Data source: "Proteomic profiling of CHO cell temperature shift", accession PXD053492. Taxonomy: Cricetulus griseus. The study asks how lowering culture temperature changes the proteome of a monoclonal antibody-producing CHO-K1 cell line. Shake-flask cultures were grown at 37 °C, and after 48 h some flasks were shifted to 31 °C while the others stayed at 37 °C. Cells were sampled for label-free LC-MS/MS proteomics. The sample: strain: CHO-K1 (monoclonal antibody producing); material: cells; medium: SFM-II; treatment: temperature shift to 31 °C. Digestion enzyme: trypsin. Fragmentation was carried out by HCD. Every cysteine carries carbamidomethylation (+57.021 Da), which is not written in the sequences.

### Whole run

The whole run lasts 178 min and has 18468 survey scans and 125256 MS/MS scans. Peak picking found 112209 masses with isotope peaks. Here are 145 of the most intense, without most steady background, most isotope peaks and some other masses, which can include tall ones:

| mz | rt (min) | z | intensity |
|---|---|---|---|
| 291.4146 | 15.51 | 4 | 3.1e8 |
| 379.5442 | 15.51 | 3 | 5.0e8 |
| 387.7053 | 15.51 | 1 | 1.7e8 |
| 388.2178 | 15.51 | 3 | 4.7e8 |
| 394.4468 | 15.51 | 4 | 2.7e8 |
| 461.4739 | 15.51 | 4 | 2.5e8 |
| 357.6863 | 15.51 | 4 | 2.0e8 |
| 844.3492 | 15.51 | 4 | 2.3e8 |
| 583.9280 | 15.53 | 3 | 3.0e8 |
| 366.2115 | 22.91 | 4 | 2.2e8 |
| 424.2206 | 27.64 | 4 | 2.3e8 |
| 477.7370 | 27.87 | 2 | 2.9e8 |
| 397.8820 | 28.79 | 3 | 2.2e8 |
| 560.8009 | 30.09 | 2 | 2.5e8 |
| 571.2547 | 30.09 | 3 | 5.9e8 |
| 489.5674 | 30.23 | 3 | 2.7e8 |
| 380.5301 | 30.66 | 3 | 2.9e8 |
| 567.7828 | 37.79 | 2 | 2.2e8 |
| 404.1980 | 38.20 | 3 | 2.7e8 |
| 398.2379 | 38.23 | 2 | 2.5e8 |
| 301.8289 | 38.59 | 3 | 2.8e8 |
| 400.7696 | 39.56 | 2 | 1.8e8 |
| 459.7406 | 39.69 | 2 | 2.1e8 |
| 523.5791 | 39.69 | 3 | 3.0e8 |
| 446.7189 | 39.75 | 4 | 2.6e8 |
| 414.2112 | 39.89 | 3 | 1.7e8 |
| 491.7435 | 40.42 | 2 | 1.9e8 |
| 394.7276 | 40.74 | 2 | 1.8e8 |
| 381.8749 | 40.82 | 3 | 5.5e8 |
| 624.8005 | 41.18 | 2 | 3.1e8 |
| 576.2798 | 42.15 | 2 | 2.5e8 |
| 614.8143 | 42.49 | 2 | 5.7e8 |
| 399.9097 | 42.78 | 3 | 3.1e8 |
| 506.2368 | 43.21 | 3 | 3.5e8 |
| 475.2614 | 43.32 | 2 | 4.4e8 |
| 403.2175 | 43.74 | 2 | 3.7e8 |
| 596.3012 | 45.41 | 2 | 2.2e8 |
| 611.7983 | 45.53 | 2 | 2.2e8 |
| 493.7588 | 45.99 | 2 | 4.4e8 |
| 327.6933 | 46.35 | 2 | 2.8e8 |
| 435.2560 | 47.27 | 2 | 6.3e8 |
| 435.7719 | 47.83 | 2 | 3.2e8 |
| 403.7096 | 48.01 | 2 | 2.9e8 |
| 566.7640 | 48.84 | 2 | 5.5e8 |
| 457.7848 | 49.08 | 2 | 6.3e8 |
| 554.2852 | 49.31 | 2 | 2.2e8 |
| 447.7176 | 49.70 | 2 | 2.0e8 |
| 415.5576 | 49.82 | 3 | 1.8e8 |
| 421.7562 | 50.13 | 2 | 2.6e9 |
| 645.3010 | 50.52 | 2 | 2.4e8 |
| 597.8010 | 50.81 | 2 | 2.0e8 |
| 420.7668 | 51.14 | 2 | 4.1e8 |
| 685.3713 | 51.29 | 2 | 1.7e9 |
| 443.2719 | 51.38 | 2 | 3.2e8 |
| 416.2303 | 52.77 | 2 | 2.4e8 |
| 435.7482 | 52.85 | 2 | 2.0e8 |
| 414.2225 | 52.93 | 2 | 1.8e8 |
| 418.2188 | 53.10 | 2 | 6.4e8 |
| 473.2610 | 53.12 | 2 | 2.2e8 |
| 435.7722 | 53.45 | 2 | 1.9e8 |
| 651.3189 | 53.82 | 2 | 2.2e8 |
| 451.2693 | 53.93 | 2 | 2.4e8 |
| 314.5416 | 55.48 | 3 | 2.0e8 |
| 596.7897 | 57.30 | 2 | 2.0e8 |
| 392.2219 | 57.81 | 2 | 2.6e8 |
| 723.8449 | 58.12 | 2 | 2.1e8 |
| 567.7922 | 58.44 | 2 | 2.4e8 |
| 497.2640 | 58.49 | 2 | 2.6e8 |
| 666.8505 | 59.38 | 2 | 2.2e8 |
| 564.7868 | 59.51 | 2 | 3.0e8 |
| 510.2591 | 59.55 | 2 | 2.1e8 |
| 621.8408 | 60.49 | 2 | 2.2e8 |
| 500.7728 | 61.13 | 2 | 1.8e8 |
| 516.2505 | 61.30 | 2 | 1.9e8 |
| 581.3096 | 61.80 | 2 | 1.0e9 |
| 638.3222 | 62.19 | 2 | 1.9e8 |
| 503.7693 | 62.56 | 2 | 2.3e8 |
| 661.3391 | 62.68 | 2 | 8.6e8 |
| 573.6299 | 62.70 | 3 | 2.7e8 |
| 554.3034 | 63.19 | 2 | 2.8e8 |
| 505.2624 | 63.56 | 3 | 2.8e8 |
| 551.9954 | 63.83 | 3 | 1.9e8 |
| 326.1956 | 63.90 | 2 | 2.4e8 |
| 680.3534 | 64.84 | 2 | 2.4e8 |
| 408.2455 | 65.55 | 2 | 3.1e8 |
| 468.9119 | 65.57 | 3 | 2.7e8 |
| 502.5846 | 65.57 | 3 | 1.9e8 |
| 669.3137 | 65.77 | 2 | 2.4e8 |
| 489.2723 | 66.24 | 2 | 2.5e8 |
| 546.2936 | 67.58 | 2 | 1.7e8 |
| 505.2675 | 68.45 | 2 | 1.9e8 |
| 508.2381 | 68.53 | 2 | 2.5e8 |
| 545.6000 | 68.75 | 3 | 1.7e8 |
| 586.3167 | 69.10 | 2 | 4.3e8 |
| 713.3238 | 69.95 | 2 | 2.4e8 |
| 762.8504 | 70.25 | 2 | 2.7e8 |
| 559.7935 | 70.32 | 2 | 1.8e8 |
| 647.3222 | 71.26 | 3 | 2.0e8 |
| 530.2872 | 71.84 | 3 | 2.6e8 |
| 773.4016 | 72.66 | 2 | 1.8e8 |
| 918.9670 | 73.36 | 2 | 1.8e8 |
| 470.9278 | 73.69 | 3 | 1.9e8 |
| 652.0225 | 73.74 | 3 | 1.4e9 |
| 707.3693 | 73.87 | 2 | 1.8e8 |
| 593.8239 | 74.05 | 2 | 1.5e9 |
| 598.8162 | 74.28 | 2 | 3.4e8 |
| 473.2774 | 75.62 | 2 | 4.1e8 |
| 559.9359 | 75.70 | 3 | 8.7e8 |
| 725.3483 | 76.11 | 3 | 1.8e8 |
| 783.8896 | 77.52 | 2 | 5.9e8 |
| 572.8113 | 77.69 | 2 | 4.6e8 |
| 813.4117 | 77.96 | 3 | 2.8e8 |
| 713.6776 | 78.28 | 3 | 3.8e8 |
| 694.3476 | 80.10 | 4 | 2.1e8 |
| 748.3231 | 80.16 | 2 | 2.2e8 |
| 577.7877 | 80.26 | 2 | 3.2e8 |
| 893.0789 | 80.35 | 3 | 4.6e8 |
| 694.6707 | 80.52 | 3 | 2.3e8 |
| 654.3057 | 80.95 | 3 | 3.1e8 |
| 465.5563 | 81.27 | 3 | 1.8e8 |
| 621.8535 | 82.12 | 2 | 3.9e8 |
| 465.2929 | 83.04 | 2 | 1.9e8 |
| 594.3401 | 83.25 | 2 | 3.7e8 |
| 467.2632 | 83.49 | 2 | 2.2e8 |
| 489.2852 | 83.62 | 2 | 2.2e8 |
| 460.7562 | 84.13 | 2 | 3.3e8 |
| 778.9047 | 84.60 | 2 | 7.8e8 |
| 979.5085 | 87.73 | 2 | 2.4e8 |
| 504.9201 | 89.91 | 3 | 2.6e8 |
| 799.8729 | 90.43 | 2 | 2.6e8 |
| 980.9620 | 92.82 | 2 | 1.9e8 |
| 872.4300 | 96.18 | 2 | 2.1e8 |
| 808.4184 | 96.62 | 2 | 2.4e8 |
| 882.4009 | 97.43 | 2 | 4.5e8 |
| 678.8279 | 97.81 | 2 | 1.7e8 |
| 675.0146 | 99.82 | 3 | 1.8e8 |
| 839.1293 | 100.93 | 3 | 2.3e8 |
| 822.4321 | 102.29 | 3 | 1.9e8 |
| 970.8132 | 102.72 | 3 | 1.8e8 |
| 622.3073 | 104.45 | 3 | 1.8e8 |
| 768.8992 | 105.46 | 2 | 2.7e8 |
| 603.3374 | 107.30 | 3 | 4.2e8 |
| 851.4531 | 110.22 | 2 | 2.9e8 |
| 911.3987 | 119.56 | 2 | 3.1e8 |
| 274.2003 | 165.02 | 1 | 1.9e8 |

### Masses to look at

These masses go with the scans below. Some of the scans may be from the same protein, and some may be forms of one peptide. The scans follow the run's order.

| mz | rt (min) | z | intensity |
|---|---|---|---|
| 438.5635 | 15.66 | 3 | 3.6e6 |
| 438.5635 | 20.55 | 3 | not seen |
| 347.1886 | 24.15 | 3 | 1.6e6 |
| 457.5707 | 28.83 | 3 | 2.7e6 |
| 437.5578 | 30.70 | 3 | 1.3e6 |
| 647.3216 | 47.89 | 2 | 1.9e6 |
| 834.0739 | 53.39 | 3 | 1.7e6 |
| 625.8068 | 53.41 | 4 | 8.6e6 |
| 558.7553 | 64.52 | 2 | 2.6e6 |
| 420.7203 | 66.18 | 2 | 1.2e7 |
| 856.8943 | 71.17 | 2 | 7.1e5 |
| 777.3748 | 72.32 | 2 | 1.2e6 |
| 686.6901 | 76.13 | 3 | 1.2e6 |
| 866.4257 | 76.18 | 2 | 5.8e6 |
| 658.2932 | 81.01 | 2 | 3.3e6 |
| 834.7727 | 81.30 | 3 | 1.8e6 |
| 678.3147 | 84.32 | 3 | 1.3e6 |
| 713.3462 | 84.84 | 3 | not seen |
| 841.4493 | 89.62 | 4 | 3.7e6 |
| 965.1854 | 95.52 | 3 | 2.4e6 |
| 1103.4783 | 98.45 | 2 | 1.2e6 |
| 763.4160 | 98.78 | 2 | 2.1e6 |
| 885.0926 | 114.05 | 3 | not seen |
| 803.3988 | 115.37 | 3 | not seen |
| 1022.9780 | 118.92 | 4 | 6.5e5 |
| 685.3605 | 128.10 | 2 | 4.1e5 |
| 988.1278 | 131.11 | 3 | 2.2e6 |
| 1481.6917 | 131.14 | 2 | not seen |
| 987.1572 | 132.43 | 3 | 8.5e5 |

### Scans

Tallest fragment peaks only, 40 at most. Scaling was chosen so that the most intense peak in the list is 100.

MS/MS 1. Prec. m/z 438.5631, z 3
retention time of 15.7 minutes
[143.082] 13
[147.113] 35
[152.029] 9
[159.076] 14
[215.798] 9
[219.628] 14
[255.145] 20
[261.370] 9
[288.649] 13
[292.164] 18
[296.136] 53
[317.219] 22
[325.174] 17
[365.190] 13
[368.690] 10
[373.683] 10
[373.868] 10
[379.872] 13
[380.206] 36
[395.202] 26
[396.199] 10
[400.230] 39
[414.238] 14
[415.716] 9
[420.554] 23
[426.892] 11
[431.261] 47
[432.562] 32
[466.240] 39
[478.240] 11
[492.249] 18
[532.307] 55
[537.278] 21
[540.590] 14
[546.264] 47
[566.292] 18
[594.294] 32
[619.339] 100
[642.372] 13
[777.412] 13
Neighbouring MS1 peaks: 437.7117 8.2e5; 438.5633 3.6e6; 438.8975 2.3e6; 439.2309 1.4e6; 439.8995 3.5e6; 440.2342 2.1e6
Top hit: TGHVAAGTSTNGLK
Confidence: high, 99%
Source protein: N(4)-(Beta-N-acetylglucosaminyl)-L-asparaginase (Aga, G3HGM6)
Annotated peaks: 147.113 is y1; 317.219 is y3; 431.261 is y4; 532.307 is y5; 619.339 is y6; 777.412 is y8; 159.076 is b2; 296.136 is b3; 395.202 is b4; 466.240 is b5; 537.278 is b6; 594.294 is b7; 414.238 is y4-NH3; 380.206 is y8-H2O 2+; 415.716 is y9-H2O 2+; 288.649 is b7-H2O 2+; 432.562 is p-H2O 3+; 143.082 is int(AA); 365.190 is int(GHVA)

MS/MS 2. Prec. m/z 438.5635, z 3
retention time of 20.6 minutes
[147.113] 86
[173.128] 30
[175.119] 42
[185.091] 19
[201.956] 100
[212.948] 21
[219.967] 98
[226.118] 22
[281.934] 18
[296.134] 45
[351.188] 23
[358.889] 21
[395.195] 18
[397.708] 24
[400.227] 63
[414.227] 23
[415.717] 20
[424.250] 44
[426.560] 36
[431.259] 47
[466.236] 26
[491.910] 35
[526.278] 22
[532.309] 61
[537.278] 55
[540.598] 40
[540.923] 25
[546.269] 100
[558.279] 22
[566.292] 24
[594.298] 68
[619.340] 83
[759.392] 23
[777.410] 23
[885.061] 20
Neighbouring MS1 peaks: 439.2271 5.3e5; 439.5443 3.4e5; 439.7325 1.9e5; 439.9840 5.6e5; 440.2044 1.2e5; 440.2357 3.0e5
Same precursor as scan 1, but 5 min later. The peaks in common include that scan's b5, b6, b7, y1, y4, y5, y6 and y8.
Top hit: TGHVAAGTSTNGLK
Confidence: high, 99%
Source protein: N(4)-(Beta-N-acetylglucosaminyl)-L-asparaginase (Aga, G3HGM6)
Annotated peaks: 147.113 is y1; 431.259 is y4; 532.309 is y5; 619.340 is y6; 777.410 is y8; 296.134 is b3; 466.236 is b5; 537.278 is b6; 594.298 is b7; 759.392 is y8-H2O; 415.717 is y9-H2O 2+

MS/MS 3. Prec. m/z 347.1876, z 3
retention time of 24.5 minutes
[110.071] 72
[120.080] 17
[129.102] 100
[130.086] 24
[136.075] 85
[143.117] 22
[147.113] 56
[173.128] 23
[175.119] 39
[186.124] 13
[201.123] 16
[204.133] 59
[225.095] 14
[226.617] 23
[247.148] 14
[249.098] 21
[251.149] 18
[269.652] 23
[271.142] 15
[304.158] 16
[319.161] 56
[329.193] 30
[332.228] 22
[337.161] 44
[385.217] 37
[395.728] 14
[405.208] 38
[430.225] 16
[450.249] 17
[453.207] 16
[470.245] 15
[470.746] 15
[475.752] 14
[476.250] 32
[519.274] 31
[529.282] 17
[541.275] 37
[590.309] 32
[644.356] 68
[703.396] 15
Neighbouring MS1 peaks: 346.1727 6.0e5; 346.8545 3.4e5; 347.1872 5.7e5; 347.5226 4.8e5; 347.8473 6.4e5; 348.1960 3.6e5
Top hit: AQHIASIDGK
Confidence: high, 99%
Source protein: Mitochondrial carrier homolog 2 (Mtch2, A0A8C2N3N0)
Annotated peaks: 147.113 is y1; 204.133 is y2; 319.161 is y3; 519.274 is y5; 590.309 is y6; 703.396 is y7; 337.161 is b3; 450.249 is b4; 129.102 is y1-H2O; 130.086 is y1-NH3; 186.124 is y2-H2O; 475.752 is y9-H2O 2+; 476.250 is y9-NH3 2+; 110.071 is immonium H

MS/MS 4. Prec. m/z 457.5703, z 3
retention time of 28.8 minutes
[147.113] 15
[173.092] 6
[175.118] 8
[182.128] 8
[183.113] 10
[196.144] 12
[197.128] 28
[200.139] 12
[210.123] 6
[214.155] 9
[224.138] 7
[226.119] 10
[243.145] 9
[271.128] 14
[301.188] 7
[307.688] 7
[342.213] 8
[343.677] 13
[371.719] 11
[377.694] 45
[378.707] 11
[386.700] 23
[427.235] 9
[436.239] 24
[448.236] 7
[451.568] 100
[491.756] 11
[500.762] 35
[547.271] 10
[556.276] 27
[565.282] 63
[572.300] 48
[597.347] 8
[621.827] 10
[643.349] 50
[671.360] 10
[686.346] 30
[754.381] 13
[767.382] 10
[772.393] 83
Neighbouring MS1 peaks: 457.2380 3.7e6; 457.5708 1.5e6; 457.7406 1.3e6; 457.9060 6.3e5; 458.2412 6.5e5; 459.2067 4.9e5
Top hit: QLEEEQSVRPR
Confidence: high, 99%
Source protein: G2/mitotic-specific cyclin-B1 (CCNB1, Q08301)
Annotated peaks: 175.118 is y1; 307.688 is y5 2+; 371.719 is y6 2+; 436.239 is y7 2+; 500.762 is y8 2+; 565.282 is y9 2+; 621.827 is y10 2+; 597.347 is y5-NH3; 427.235 is y7-H2O 2+; 491.756 is y8-H2O 2+; 556.276 is y9-H2O 2+; 224.138 is b2-H2O; 214.155 is a2; 451.568 is p-H2O 3+

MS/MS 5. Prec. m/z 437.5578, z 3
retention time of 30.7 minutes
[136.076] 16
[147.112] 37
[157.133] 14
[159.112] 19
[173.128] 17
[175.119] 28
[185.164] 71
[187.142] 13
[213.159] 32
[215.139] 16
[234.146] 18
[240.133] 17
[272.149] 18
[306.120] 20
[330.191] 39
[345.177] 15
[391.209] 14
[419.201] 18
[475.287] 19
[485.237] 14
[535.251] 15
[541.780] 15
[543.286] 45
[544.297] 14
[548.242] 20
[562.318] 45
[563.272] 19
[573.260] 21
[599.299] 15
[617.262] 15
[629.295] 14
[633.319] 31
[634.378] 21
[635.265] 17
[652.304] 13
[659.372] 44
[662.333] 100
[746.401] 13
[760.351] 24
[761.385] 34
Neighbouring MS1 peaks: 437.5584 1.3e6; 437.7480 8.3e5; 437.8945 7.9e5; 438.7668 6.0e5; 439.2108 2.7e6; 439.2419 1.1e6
Top hit: QGHLESPSLQSK
Confidence: high, 99%
Source protein: Serine/arginine repetitive matrix protein 2 (I79_022432, G3IFB0)
Annotated peaks: 147.112 is y1; 234.146 is y2; 475.287 is y4; 562.318 is y5; 659.372 is y6; 330.191 is y6 2+; 746.401 is y7; 652.304 is b6; 345.177 is y3-NH3; 306.120 is b3-NH3; 419.201 is b4-NH3; 548.242 is b5-NH3

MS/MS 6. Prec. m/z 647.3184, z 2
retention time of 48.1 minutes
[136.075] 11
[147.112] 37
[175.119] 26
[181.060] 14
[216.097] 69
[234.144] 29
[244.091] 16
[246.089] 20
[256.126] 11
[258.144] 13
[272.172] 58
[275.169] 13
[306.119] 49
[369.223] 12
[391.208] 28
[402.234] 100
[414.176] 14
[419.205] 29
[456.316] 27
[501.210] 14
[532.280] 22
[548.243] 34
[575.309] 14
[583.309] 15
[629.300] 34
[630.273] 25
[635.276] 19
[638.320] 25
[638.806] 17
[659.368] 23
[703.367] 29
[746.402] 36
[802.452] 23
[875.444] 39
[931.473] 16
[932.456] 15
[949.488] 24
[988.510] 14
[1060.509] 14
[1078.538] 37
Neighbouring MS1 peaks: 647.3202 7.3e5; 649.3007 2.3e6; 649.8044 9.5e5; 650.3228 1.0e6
Against scan 5, this peptide measures about 17.03 Da lighter. The peaks in common include that scan's y1, y2, y6 and y7. Moved by the same mass: that scan's b6 to 635.276.
Top hit: (pyro)-QGHLESPSLQSK
Confidence: fairly high, 90%
Source protein: Serine/arginine repetitive matrix protein 2 (I79_022432, G3IFB0)
Annotated peaks: 147.112 is y1; 234.144 is y2; 659.368 is y6; 746.402 is y7; 875.444 is y8; 306.119 is b3; 419.205 is b4; 548.243 is b5; 635.276 is b6; 1060.509 is b10; 391.208 is a4; 638.320 is p-H2O 2+; 638.806 is p-NH3 2+

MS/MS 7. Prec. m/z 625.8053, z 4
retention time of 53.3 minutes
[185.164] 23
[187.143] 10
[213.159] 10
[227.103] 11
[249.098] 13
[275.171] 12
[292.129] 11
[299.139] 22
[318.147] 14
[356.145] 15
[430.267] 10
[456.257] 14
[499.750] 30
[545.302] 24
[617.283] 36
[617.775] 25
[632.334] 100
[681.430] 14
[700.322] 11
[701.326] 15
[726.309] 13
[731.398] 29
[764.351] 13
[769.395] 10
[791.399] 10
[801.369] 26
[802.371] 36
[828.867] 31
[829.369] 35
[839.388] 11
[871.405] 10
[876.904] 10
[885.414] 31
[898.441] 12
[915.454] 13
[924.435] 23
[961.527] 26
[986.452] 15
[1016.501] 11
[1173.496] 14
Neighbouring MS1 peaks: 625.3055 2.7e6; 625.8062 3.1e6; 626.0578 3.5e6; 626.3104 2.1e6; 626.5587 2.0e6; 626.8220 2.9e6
Top hit: VLQHYQECDKPEELVSGNVQK
Confidence: high, 99%
Source protein: Mitochondrial carrier homolog 2 (Mtch2, A0A8C2N3N0)
Annotated peaks: 275.171 is y2; 545.302 is y5; 632.334 is y6; 731.398 is y7; 213.159 is b2; 769.395 is b6; 898.441 is b7; 1173.496 is b9; 764.351 is b12 2+; 828.867 is b13 2+; 885.414 is b14 2+; 876.904 is b14-NH3 2+; 185.164 is a2; 356.145 is int(PEE); 829.369 is b13 2+ iso1

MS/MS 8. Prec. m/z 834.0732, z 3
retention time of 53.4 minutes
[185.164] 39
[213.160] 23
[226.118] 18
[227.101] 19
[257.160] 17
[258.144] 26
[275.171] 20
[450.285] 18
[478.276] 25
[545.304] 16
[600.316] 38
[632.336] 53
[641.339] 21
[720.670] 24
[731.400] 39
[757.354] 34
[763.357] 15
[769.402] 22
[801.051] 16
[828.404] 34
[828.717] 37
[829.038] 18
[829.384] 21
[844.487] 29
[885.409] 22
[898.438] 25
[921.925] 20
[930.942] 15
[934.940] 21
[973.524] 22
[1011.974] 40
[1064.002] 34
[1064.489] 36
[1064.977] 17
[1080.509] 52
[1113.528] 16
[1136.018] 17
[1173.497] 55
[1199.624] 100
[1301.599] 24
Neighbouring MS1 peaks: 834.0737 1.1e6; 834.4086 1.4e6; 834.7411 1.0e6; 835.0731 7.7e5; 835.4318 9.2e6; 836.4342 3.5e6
The same neutral mass as scan 7, at another charge and at about the same time. The peaks in common include scan 7's b6, b7, b9, b14 2+, y2, y5, y6 and y7.
Top hit: VLQHYQECDKPEELVSGNVQK
Confidence: high, 99%
Source protein: Mitochondrial carrier homolog 2 (Mtch2, A0A8C2N3N0)
Annotated peaks: 275.171 is y2; 545.304 is y5; 632.336 is y6; 731.400 is y7; 844.487 is y8; 973.524 is y9; 1199.624 is y11; 600.316 is y11 2+; 1011.974 is y17 2+; 1080.509 is y18 2+; 720.670 is y18 3+; 763.357 is y19 3+; 801.051 is y20 3+; 213.160 is b2; 478.276 is b4; 641.339 is b5; 769.402 is b6; 898.438 is b7; 1173.497 is b9; 1301.599 is b10; 885.409 is b14 2+; 934.940 is b15 2+; 1064.002 is b18 2+; 1113.528 is b19 2+; 257.160 is y2-H2O; 258.144 is y2-NH3; 921.925 is y16-NH3 2+; 1136.018 is y19-NH3 2+; 185.164 is a2; 450.285 is a4; 828.404 is p-NH3 3+; 227.101 is int(PE)

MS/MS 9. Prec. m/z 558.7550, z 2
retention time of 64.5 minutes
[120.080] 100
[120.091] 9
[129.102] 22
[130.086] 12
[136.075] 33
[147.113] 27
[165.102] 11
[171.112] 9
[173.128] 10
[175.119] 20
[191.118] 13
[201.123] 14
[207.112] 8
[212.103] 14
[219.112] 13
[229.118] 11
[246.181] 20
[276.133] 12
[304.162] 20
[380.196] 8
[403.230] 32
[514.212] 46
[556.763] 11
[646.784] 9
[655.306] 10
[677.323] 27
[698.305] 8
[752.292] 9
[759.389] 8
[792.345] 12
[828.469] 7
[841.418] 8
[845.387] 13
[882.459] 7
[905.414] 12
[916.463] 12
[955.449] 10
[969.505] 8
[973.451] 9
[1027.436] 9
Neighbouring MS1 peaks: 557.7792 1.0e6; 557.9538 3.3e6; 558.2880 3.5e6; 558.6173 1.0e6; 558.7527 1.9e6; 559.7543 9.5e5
Top hit: PNSYFM(ox)DVK
Confidence: high, 99%
Source protein: 40S ribosomal protein S27 (Rps27, A0A061IMX1)
Annotated peaks: 147.113 is y1; 246.181 is y2; 655.306 is y5; 905.414 is y7; 212.103 is b2; 129.102 is y1-H2O; 130.086 is y1-NH3; 955.449 is y8-CH4SO; 120.080 is immonium F; 136.075 is immonium Y

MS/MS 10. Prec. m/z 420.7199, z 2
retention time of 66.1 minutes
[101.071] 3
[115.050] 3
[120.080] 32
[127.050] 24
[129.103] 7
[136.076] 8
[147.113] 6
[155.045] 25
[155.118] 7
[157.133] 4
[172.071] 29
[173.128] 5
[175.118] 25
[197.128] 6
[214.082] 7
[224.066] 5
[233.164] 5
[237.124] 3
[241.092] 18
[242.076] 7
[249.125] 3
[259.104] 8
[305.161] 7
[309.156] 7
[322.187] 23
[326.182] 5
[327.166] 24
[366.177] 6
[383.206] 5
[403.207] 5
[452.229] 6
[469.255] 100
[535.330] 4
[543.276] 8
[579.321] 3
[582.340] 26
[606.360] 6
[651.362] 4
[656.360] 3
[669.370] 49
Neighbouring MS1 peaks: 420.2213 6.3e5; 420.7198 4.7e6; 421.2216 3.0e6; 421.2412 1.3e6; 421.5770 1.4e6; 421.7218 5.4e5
Top hit: GNSLFFR
Confidence: high, 99%
Source protein: Mitochondrial carrier homolog 2 (Mtch2, A0A8C2N3N0)
Annotated peaks: 175.118 is y1; 322.187 is y2; 469.255 is y3; 582.340 is y4; 669.370 is y5; 172.071 is b2; 259.104 is b3; 305.161 is y2-NH3; 452.229 is y3-NH3; 651.362 is y5-H2O; 326.182 is y5-H2O 2+; 383.206 is y6-H2O 2+; 155.045 is b2-NH3; 241.092 is b3-H2O; 242.076 is b3-NH3; 120.080 is immonium F

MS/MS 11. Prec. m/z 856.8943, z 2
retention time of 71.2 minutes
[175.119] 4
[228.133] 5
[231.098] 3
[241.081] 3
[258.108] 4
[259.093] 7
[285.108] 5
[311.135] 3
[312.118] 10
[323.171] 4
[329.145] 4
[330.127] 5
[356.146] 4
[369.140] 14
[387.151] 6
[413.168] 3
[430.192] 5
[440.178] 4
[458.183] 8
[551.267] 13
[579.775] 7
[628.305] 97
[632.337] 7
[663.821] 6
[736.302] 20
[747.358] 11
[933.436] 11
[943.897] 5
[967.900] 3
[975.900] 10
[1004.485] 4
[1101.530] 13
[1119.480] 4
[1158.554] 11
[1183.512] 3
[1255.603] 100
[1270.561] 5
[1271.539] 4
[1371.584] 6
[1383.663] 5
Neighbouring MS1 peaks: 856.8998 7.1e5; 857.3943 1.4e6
Top hit: EEAGAPGPAWDESQLR
Confidence: high, 99%
Source protein: Hypoxia-inducible factor 1-alpha inhibitor (A0A8C2MPU8)
Annotated peaks: 175.119 is y1; 632.337 is y5; 747.358 is y6; 933.436 is y7; 1004.485 is y8; 1101.530 is y9; 551.267 is y9 2+; 1158.554 is y10; 579.775 is y10 2+; 1255.603 is y11; 628.305 is y11 2+; 663.821 is y12 2+; 1383.663 is y13; 259.093 is b2; 330.127 is b3; 387.151 is b4; 458.183 is b5; 241.081 is b2-H2O; 312.118 is b3-H2O; 369.140 is b4-H2O; 440.178 is b5-H2O; 231.098 is a2; 430.192 is a5; 258.108 is int(EAG); 323.171 is int(APGP); 329.145 is int(EAGA)

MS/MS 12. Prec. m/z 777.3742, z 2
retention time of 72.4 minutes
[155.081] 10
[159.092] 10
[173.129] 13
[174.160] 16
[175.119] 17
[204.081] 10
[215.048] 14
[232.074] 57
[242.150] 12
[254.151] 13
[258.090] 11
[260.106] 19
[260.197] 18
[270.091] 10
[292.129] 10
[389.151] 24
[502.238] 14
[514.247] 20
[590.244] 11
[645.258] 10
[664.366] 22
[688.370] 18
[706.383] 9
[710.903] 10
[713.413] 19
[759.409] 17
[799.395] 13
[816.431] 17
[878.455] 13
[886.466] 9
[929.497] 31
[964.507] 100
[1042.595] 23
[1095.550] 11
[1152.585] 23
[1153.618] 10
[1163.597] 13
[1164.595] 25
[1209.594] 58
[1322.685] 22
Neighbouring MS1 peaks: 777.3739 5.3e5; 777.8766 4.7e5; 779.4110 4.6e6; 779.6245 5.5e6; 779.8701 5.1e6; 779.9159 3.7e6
Top hit: ACLGGMPSNAYTAIK
Confidence: fairly high, 90%
Source protein: Cathepsin F (Ctsf, G3I4K2)
Annotated peaks: 260.197 is y2; 964.507 is y9; 1095.550 is y10; 1152.585 is y11; 1209.594 is y12; 1322.685 is y13; 232.074 is b2; 590.244 is b6; 204.081 is a2

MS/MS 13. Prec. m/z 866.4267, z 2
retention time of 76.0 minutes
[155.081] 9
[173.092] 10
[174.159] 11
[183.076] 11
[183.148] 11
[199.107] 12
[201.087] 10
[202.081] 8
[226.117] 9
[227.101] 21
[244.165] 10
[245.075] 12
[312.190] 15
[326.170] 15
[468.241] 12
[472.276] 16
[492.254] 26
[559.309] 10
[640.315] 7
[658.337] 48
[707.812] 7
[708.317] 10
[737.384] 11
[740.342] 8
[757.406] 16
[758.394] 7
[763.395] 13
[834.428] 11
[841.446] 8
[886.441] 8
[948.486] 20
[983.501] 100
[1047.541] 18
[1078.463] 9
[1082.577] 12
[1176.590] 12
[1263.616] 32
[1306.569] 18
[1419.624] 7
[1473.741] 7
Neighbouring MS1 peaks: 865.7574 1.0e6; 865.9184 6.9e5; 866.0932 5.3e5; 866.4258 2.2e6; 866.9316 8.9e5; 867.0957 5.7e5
Top hit: NSGPISEVNAGFSPEVK
Confidence: high, 99%
Source protein: Serine/arginine repetitive matrix protein 2 (I79_022432, G3IFB0)
Annotated peaks: 472.276 is y4; 559.309 is y5; 763.395 is y7; 834.428 is y8; 948.486 is y9; 1047.541 is y10; 1176.590 is y11; 1263.616 is y12; 1473.741 is y14; 737.384 is y14 2+; 202.081 is b2; 326.170 is int(PEV)

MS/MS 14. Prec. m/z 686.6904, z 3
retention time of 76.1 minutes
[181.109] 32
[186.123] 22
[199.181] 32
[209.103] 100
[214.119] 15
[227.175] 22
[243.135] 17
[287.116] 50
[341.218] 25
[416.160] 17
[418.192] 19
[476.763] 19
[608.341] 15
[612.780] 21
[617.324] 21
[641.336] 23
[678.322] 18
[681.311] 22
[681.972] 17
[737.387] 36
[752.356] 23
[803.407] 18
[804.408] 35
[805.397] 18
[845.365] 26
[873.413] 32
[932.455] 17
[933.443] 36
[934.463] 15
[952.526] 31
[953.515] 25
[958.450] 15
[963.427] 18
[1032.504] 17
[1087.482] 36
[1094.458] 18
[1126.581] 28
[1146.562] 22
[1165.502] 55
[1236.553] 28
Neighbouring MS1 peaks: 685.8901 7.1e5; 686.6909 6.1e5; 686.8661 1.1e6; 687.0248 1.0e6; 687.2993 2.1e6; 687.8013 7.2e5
Top hit: VGIFSNQSVSSPTLETVHR
Confidence: low, 60%
Other candidates: another sequence or form [low, 40%]
Source protein: Serine/arginine repetitive matrix protein 2 (I79_022432, G3IFB0), if the peptide is right
Annotated peaks: 641.336 is y5; 952.526 is y8; 476.763 is y8 2+; 1126.581 is y10; 737.387 is y6-NH3

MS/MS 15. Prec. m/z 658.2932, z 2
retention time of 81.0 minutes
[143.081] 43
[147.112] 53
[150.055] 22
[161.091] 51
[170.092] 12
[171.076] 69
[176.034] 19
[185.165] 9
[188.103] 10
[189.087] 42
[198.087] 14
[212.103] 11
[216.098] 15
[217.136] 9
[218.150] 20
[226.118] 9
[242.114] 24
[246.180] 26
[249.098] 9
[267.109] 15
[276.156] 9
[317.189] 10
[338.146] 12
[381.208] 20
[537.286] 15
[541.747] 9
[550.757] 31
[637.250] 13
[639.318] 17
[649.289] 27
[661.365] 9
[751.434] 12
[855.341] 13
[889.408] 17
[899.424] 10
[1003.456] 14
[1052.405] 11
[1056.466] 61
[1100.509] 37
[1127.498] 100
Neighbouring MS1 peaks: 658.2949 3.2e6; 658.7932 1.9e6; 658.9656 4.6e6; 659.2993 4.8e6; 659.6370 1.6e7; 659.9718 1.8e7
Top hit: QSPNSYFMDVK
Confidence: fairly high, 90%
Source protein: 40S ribosomal protein S27 (Rps27, A0A061IMX1)
Annotated peaks: 147.112 is y1; 246.180 is y2; 639.318 is y5; 889.408 is y7; 1003.456 is y8; 1100.509 is y9; 550.757 is y9 2+; 216.098 is b2; 541.747 is y9-H2O 2+; 198.087 is b2-H2O; 1052.405 is b9-H2O; 188.103 is a2; 649.289 is p-H2O 2+

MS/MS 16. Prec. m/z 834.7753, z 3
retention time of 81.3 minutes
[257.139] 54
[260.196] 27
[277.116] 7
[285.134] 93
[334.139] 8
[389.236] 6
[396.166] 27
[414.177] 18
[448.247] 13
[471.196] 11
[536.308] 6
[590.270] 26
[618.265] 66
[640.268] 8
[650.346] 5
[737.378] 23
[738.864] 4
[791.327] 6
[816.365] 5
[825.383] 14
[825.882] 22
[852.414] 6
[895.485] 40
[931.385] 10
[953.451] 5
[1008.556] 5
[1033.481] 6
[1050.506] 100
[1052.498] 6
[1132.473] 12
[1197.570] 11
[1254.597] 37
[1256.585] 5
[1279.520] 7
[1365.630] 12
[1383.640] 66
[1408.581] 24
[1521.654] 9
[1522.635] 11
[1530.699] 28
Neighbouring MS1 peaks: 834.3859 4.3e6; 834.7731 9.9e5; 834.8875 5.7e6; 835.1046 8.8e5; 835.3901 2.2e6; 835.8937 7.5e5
Top hit: LIHSAPGLLDTCSQLPPPSAVAEK isolated at M+1
Confidence: low, 60%
Other candidates: another sequence or form [low, 40%]
Source protein: Uncharacterized protein (I79_025397, G3IN85), if the peptide is right
Annotated peaks: 895.485 is y9; 448.247 is y9 2+; 1008.556 is y10; 738.864 is b14-NH3 2+

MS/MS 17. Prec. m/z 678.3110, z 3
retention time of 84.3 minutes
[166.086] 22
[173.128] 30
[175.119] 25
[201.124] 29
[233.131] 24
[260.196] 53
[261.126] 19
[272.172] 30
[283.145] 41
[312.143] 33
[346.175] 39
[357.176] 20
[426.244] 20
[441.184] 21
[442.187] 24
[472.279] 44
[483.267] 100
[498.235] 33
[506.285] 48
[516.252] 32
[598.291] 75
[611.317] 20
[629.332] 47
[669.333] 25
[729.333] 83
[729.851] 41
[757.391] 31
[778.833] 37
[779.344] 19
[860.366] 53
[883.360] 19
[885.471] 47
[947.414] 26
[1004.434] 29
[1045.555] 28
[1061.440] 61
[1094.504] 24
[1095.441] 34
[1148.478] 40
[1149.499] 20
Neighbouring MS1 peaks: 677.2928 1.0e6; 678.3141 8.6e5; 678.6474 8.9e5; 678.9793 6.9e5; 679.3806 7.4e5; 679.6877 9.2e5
Top hit: TPMSVLQQSGGSMMDGPGPR
Confidence: high, 99%
Source protein: Serine/arginine repetitive matrix protein 2 (I79_022432, G3IFB0)
Annotated peaks: 175.119 is y1; 272.172 is y2; 426.244 is y4; 483.267 is y5; 598.291 is y6; 729.333 is y7; 860.366 is y8; 947.414 is y9; 1004.434 is y10; 1061.440 is y11; 1148.478 is y12; 516.252 is b5; 629.332 is b6; 757.391 is b7; 312.143 is b3-H2O; 498.235 is b5-H2O; 611.317 is b6-H2O

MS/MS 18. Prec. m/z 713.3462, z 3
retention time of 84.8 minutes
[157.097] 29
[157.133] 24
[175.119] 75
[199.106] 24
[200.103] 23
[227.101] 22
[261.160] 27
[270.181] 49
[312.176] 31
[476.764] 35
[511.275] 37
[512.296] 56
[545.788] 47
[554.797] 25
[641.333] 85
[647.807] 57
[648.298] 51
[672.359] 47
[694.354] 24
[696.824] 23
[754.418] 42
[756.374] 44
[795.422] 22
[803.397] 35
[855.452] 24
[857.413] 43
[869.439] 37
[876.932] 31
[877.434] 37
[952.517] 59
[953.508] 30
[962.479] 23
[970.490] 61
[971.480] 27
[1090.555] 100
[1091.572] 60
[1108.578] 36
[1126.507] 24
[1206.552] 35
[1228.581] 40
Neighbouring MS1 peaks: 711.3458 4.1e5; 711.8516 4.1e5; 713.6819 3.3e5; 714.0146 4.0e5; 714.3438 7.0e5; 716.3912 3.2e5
Top hit: VGIFSNQSVSS(ph)PTLETVHR
Confidence: high, 98%
Source protein: Serine/arginine repetitive matrix protein 2 (I79_022432, G3IFB0)
Annotated peaks: 175.119 is y1; 312.176 is y2; 512.296 is y4; 641.333 is y5; 754.418 is y6; 855.452 is y7; 952.517 is y8; 476.764 is y8 2+; 1206.552 is y10; 696.824 is y12 2+; 157.097 is b2; 270.181 is b3; 511.275 is y9-H3PO4 2+; 1108.578 is y10-H3PO4; 554.797 is y10-H3PO4 2+

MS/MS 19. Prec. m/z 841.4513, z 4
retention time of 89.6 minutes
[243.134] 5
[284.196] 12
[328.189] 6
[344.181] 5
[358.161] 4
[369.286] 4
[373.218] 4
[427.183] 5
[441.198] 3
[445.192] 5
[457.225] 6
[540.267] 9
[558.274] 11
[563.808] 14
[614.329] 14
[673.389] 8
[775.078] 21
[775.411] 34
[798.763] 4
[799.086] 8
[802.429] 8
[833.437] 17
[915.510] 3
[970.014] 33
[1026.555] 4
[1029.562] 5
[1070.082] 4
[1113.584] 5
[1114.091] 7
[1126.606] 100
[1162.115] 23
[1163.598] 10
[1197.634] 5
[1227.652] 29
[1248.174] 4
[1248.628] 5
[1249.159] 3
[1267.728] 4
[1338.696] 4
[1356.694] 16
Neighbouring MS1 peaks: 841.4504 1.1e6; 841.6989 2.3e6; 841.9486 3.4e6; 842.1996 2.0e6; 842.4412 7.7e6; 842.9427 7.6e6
Top hit: LGLIQEDVTAPSSLPIQDRPESSTVLKDTPR
Confidence: fairly high, 90%
Source protein: Serine/arginine repetitive matrix protein 2 (I79_022432, G3IFB0)
Annotated peaks: 373.218 is y3; 970.014 is y17 2+; 1026.555 is y18 2+; 1070.082 is y19 2+; 1113.584 is y20 2+; 1162.115 is y21 2+; 775.078 is y21 3+; 1197.634 is y22 2+; 798.763 is y22 3+; 284.196 is b3; 445.192 is int(EDVT); 775.411 is y21 3+ iso1; 1114.091 is y20 2+ iso1
Likely co-fragmented peptide: VDIETPNLEGTLTGPK (2+), giving 558.274 is b5; 673.389 is y7; 802.429 is y8; 915.510 is y9; 1029.562 is y10; 1126.606 is y11; 1227.652 is y12; 1356.694 is y13

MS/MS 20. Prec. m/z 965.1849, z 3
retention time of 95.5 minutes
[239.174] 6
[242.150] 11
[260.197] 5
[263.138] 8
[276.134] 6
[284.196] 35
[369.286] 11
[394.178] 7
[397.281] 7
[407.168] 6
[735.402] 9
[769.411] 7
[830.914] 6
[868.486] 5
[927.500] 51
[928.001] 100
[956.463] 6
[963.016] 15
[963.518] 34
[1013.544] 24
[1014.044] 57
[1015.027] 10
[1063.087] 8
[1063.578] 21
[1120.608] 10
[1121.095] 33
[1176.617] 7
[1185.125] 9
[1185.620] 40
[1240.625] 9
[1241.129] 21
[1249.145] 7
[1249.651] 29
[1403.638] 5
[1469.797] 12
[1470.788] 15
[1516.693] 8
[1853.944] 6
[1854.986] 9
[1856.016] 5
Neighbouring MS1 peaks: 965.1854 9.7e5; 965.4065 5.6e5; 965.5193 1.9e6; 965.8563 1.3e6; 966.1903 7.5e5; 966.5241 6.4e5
Against scan 19, the neutral mass is about 469.24 Da lighter. Shared peaks include scan 19's b3. Moved by the same mass, divided by the ion's charge: scan 19's y17 2+ to 735.402 (y13 2+ here), y21 2+ to 927.500 (y17 2+ here), y22 2+ to 963.016 (y18 2+ here).
Top hit: LGLIQEDVTAPSSLPIQDRPESSTVLK
Confidence: fairly high, 90%
Source protein: Serine/arginine repetitive matrix protein 2 (I79_022432, G3IFB0)
Annotated peaks: 260.197 is y2; 1469.797 is y13; 735.402 is y13 2+; 927.500 is y17 2+; 963.016 is y18 2+; 1013.544 is y19 2+; 1063.087 is y20 2+; 1120.608 is y21 2+; 1185.125 is y22 2+; 1249.145 is y23 2+; 284.196 is b3; 397.281 is b4; 769.411 is b7; 868.486 is b8; 1240.625 is y23-NH3 2+; 369.286 is a4; 928.001 is y17 2+ iso1; 963.518 is y18 2+ iso1; 1014.044 is y19 2+ iso1; 1241.129 is y23-NH3 2+ iso1; 1470.788 is y13 iso1

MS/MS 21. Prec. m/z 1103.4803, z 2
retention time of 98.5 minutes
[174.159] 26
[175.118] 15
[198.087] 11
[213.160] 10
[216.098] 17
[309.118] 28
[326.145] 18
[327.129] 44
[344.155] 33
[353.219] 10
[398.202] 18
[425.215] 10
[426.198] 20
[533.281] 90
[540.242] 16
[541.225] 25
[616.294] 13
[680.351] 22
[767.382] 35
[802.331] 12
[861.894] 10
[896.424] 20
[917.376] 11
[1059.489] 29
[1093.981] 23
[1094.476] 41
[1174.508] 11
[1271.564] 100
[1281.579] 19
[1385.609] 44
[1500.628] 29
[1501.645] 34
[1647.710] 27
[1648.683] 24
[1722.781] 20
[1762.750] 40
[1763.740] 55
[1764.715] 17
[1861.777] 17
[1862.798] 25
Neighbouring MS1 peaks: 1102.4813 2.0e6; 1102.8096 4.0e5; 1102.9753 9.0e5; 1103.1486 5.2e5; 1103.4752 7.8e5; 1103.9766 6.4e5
Top hit: QSQVDFDNPDYESFPNFR isolated at M+1
Confidence: high, 99%
Source protein: Hypoxia-inducible factor 1-alpha inhibitor (A0A8C2MPU8)
Annotated peaks: 175.118 is y1; 533.281 is y4; 680.351 is y5; 767.382 is y6; 896.424 is y7; 1059.489 is y8; 1174.508 is y9; 1271.564 is y10; 1385.609 is y11; 1500.628 is y12; 1647.710 is y13; 1762.750 is y14; 1861.777 is y15; 216.098 is b2; 344.155 is b3; 198.087 is b2-H2O; 326.145 is b3-H2O; 327.129 is b3-NH3; 425.215 is b4-H2O; 426.198 is b4-NH3; 540.242 is b5-H2O; 541.225 is b5-NH3; 802.331 is b7-H2O; 1093.981 is p-H2O 2+; 1094.476 is p-NH3 2+; 1763.740 is y14 iso1

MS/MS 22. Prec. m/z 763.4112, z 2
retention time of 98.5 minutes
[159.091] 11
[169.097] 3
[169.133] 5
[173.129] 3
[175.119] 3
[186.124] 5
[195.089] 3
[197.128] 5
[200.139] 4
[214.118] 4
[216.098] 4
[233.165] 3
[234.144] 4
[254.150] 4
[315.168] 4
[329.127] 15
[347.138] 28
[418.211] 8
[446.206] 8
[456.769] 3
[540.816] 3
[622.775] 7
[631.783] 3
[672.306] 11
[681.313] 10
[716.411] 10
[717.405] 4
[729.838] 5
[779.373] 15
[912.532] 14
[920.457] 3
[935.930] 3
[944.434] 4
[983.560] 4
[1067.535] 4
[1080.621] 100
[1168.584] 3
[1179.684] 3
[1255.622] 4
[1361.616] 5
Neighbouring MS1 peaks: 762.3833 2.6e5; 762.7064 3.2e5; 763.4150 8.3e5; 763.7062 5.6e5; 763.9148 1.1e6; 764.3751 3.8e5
Top hit: MSQVPAPVPLMSLR
Confidence: fairly high, 90%
Source protein: Serine/arginine repetitive matrix protein 2 (I79_022432, G3IFB0)
Annotated peaks: 175.119 is y1; 716.411 is y6; 912.532 is y8; 456.769 is y8 2+; 983.560 is y9; 1080.621 is y10; 540.816 is y10 2+; 1179.684 is y11; 347.138 is b3; 446.206 is b4; 329.127 is b3-H2O; 418.211 is a4; 169.097 is int(PA); 169.133 is int(VP-CO); 197.128 is int(VP); 216.098 is int(SQ); 315.168 is int(SQV)

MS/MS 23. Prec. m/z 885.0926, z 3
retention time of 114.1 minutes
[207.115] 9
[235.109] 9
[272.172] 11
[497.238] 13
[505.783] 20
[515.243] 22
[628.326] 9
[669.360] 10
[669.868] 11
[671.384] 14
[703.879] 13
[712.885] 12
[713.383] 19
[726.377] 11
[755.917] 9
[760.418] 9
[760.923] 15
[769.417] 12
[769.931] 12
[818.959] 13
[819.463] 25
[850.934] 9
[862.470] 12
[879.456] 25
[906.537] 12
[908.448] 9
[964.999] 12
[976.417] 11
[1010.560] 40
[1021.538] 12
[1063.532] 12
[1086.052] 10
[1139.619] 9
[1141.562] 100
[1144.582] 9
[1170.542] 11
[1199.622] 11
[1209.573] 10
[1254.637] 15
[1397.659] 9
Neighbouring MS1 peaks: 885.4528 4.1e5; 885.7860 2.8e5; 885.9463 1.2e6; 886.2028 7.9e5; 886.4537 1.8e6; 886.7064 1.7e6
Top hit: QADVALLEETADEEEPELTANLPR
Confidence: low, 60%
Other candidates: another sequence or form [low, 40%]
Source protein: E3 ubiquitin-protein ligase TRIM32 (LOC100750407, A0A061IJ51), if the peptide is right
Annotated peaks: 272.172 is y2; 671.384 is y6; 1010.560 is y9; 505.783 is y9 2+; 1139.619 is y10; 1141.562 is b11

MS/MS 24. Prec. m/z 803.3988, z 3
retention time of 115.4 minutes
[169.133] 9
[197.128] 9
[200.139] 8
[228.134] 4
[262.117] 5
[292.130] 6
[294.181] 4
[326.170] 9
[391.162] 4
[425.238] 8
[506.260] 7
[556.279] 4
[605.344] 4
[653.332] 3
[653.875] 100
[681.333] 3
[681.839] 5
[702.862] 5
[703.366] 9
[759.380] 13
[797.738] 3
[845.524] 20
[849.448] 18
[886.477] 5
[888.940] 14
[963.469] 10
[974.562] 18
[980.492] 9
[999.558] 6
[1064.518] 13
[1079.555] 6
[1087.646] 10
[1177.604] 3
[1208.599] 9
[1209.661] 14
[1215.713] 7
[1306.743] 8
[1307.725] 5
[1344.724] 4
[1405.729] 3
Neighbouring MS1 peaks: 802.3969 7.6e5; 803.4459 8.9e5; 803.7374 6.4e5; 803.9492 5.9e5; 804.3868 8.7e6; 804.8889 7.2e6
Top hit: QVYQLPGLFCYAQHIASIDGK
Confidence: low, 60%
Other candidates: another sequence or form [low, 40%]
Source protein: Mitochondrial carrier homolog 2 (Mtch2, A0A8C2N3N0), if the peptide is right
Annotated peaks: 681.839 is y12 2+; 888.940 is y16 2+; 228.134 is b2; 980.492 is b17-NH3 2+; 200.139 is a2; 797.738 is p-NH3 3+
Likely co-fragmented peptide: VTPVEVMPVFPDFK (2+), giving 294.181 is y2; 506.260 is y4; 653.332 is y5; 849.448 is y7; 1079.555 is y9; 1208.599 is y10

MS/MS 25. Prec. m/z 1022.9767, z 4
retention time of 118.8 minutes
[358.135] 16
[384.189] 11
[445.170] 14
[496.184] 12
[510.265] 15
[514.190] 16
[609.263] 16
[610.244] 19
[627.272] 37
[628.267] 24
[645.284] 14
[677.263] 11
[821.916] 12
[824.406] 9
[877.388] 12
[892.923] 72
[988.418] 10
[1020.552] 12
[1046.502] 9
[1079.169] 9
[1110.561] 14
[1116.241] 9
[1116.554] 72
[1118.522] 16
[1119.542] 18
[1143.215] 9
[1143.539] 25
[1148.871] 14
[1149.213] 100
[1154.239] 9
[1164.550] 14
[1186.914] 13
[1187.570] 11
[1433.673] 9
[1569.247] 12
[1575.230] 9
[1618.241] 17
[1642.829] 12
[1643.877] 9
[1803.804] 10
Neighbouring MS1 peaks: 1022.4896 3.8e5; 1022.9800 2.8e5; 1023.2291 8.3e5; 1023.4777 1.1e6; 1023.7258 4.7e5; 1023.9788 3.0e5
Top hit: DQNSSLPISSQDELMEAEKSEQPLSQVIQSLS(ph)PEHK
Confidence: low, 60%
Other candidates: another sequence or form [low, 40%]
Source protein: Serine/arginine repetitive matrix protein 2 (I79_022432, G3IFB0), if the peptide is right
Annotated peaks: 510.265 is y4; 677.263 is y5; 877.388 is y7; 1118.522 is y9; 1642.829 is y14; 821.916 is y14 2+; 1148.871 is y30 3+; 358.135 is b3; 445.170 is b4; 645.284 is b6; 988.418 is y8-NH3; 1020.552 is y9-H3PO4; 514.190 is b5-H2O; 627.272 is b6-H2O; 628.267 is b6-NH3

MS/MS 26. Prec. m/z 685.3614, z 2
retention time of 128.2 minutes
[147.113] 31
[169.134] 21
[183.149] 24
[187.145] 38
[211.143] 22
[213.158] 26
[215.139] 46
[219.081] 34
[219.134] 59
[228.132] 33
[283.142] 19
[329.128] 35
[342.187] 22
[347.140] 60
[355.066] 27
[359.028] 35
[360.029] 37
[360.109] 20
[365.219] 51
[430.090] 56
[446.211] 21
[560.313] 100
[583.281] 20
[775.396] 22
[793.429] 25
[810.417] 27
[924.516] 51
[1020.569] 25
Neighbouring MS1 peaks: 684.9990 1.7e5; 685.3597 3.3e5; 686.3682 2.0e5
Relative to scan 22, the neutral mass is about 156.10 Da lighter. Recurring here: scan 22's b3 and b4. Shifted by that mass: that scan's y6 to 560.313 (y5 here), y10 to 924.516 (y9 here).
Top hit: MSQVPAPVPLMSL
Confidence: high, 99%
Source protein: Serine/arginine repetitive matrix protein 2 (I79_022432, G3IFB0)
Annotated peaks: 219.134 is y2; 560.313 is y5; 924.516 is y9; 219.081 is b2; 347.140 is b3; 446.211 is b4; 810.417 is b8; 1020.569 is b10; 329.128 is b3-H2O; 183.149 is int(PL-CO); 211.143 is int(PL); 342.187 is int(PLM); 365.219 is int(VPAP)

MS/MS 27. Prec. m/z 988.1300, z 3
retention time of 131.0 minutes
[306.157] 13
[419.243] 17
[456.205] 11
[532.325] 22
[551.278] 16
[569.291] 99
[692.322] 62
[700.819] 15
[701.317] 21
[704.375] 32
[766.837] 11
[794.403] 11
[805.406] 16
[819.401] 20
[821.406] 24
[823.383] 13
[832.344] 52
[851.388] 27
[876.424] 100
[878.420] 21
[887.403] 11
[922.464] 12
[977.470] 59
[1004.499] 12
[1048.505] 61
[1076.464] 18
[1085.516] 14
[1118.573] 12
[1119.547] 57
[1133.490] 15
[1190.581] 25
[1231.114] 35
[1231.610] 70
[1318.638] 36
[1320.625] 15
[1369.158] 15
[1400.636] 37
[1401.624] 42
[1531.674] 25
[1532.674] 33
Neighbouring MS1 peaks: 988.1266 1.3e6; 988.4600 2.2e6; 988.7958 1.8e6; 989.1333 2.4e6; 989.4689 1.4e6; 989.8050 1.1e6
Top hit: VGDSPIPGAGAYAEDMIGAAAATGDGDILMR
Confidence: high, 99%
Source protein: N(4)-(Beta-N-acetylglucosaminyl)-L-asparaginase (Aga, G3HGM6)
Annotated peaks: 306.157 is y2; 419.243 is y3; 532.325 is y4; 704.375 is y6; 819.401 is y7; 876.424 is y8; 977.470 is y9; 1048.505 is y10; 1119.547 is y11; 1190.581 is y12; 1318.638 is y14; 456.205 is b5; 569.291 is b6; 794.403 is b9; 922.464 is b11; 1085.516 is b12; 1400.636 is b15; 1531.674 is b16; 551.278 is b6-H2O; 1532.674 is b16 iso1

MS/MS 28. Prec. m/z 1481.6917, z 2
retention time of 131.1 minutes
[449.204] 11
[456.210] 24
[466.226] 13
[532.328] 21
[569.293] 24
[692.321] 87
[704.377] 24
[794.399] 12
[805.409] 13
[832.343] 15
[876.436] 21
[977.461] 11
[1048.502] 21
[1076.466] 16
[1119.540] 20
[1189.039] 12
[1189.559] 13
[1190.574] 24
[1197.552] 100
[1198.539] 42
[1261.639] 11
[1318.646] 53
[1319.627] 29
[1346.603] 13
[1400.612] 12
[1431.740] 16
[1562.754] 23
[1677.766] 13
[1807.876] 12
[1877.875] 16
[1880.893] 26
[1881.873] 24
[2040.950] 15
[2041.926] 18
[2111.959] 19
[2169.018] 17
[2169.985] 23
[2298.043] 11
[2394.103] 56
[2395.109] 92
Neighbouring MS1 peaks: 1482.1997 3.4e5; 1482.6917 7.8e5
Same neutral mass as scan 27, in a different charge state and at about the same time. Recurring here: that scan's y4, y6, y8, y9, y10, y11, y12 and y14.
Top hit: VGDSPIPGAGAYAEDMIGAAAATGDGDILMR
Confidence: high, 99%
Source protein: N(4)-(Beta-N-acetylglucosaminyl)-L-asparaginase (Aga, G3HGM6)
Annotated peaks: 532.328 is y4; 704.377 is y6; 876.436 is y8; 977.461 is y9; 1048.502 is y10; 1119.540 is y11; 1190.574 is y12; 1261.639 is y13; 1318.646 is y14; 1431.740 is y15; 1562.754 is y16; 1677.766 is y17; 1877.875 is y19; 2040.950 is y20; 2111.959 is y21; 2169.018 is y22; 2394.103 is y25; 1197.552 is y25 2+; 456.210 is b5; 569.293 is b6; 794.399 is b9; 1400.612 is b15; 1189.039 is y25-NH3 2+; 2298.043 is b26-H2O; 2395.109 is y25 iso1

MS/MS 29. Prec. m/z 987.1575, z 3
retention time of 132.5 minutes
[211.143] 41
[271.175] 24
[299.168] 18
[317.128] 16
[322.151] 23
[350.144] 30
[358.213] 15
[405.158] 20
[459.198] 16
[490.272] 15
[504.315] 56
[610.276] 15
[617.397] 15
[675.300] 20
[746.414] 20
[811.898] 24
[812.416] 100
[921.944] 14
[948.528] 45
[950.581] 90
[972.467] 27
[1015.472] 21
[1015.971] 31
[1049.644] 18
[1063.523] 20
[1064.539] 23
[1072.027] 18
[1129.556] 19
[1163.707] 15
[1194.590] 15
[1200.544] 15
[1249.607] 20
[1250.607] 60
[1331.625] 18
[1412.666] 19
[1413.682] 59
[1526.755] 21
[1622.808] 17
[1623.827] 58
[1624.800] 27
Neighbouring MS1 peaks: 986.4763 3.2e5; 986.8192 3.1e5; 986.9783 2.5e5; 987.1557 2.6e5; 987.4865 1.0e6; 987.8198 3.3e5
Top hit: no confident match

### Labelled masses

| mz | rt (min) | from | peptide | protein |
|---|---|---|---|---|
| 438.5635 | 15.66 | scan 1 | TGHVAAGTSTNGLK | Aga |
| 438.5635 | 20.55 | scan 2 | TGHVAAGTSTNGLK | Aga |
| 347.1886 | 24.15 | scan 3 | AQHIASIDGK | Mtch2 |
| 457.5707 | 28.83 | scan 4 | QLEEEQSVRPR | CCNB1 |
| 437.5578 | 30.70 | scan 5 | QGHLESPSLQSK | Serine/arginine repetitive matrix protein 2 (G3IFB0) |
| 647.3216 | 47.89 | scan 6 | (pyro)-QGHLESPSLQSK | Serine/arginine repetitive matrix protein 2 (G3IFB0) |
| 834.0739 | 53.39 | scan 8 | VLQHYQECDKPEELVSGNVQK | Mtch2 |
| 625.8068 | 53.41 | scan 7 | VLQHYQECDKPEELVSGNVQK | Mtch2 |
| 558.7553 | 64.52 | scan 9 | PNSYFM(ox)DVK | Rps27 |
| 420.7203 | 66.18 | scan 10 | GNSLFFR | Mtch2 |
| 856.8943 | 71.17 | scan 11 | EEAGAPGPAWDESQLR | Hypoxia-inducible factor 1-alpha inhibitor (A0A8C2MPU8) |
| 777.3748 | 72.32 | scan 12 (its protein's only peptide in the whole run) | ACLGGMPSNAYTAIK | Ctsf (rests on one peptide) |
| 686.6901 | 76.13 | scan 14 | VGIFSNQSVSSPTLETVHR (uncertain) | Serine/arginine repetitive matrix protein 2 (G3IFB0), if the peptide is right |
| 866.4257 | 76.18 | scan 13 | NSGPISEVNAGFSPEVK | Serine/arginine repetitive matrix protein 2 (G3IFB0) |
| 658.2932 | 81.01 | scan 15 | QSPNSYFMDVK | Rps27 |
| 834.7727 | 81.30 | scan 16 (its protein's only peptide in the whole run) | LIHSAPGLLDTCSQLPPPSAVAEK isolated at M+1 (uncertain) | Uncharacterized protein (G3IN85), if the peptide is right (rests on one peptide) |
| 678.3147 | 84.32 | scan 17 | TPMSVLQQSGGSMMDGPGPR | Serine/arginine repetitive matrix protein 2 (G3IFB0) |
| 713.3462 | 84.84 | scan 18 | VGIFSNQSVSS(ph)PTLETVHR | Serine/arginine repetitive matrix protein 2 (G3IFB0) |
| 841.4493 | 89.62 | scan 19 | LGLIQEDVTAPSSLPIQDRPESSTVLKDTPR | Serine/arginine repetitive matrix protein 2 (G3IFB0) |
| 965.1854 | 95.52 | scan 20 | LGLIQEDVTAPSSLPIQDRPESSTVLK | Serine/arginine repetitive matrix protein 2 (G3IFB0) |
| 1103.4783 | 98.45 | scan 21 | QSQVDFDNPDYESFPNFR isolated at M+1 | Hypoxia-inducible factor 1-alpha inhibitor (A0A8C2MPU8) |
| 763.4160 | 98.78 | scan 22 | MSQVPAPVPLMSLR | Serine/arginine repetitive matrix protein 2 (G3IFB0) |
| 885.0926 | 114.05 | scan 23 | QADVALLEETADEEEPELTANLPR (uncertain) | E3 ubiquitin-protein ligase TRIM32 (A0A061IJ51), if the peptide is right |
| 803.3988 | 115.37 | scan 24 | QVYQLPGLFCYAQHIASIDGK (uncertain) | Mtch2, if the peptide is right |
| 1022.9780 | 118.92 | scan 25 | DQNSSLPISSQDELMEAEKSEQPLSQVIQSLS(ph)PEHK (uncertain) | Serine/arginine repetitive matrix protein 2 (G3IFB0), if the peptide is right |
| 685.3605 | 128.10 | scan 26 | MSQVPAPVPLMSL | Serine/arginine repetitive matrix protein 2 (G3IFB0) |
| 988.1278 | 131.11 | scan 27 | VGDSPIPGAGAYAEDMIGAAAATGDGDILMR | Aga |
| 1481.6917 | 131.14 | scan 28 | VGDSPIPGAGAYAEDMIGAAAATGDGDILMR | Aga |
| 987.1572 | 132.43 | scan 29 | unlabelled | - |

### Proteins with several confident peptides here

- Scans 1, 2, 27 and 28: 2 peptides of N(4)-(Beta-N-acetylglucosaminyl)-L-asparaginase (Aga, G3HGM6). These scans cover residues 215-228 and 235-265 of its 346 residues.
- Scans 3, 7, 8 and 10: 3 peptides of Mitochondrial carrier homolog 2 (Mtch2, A0A8C2N3N0). These scans cover residues 58-67, 91-111 and 281-287 of its 303 residues. Scan 24 may belong here too.
- Scans 5, 6, 13, 17, 18, 19, 20, 22 and 26: 8 peptides of Serine/arginine repetitive matrix protein 2 (I79_022432, G3IFB0). These scans cover residues 1083-1094, 1173-1203, 1328-1344, 1386-1404, 2132-2151 and 2196-2209 of its 2791 residues. Scans 14 and 25 may belong here too.
- Scans 9 and 15: 2 peptides of 40S ribosomal protein S27 (Rps27, A0A061IMX1). These scans cover residues 26-36 of its 84 residues.
- Scans 11 and 21: 2 peptides of Hypoxia-inducible factor 1-alpha inhibitor (A0A8C2MPU8). These scans cover residues 18-33 and 239-256 of its 349 residues.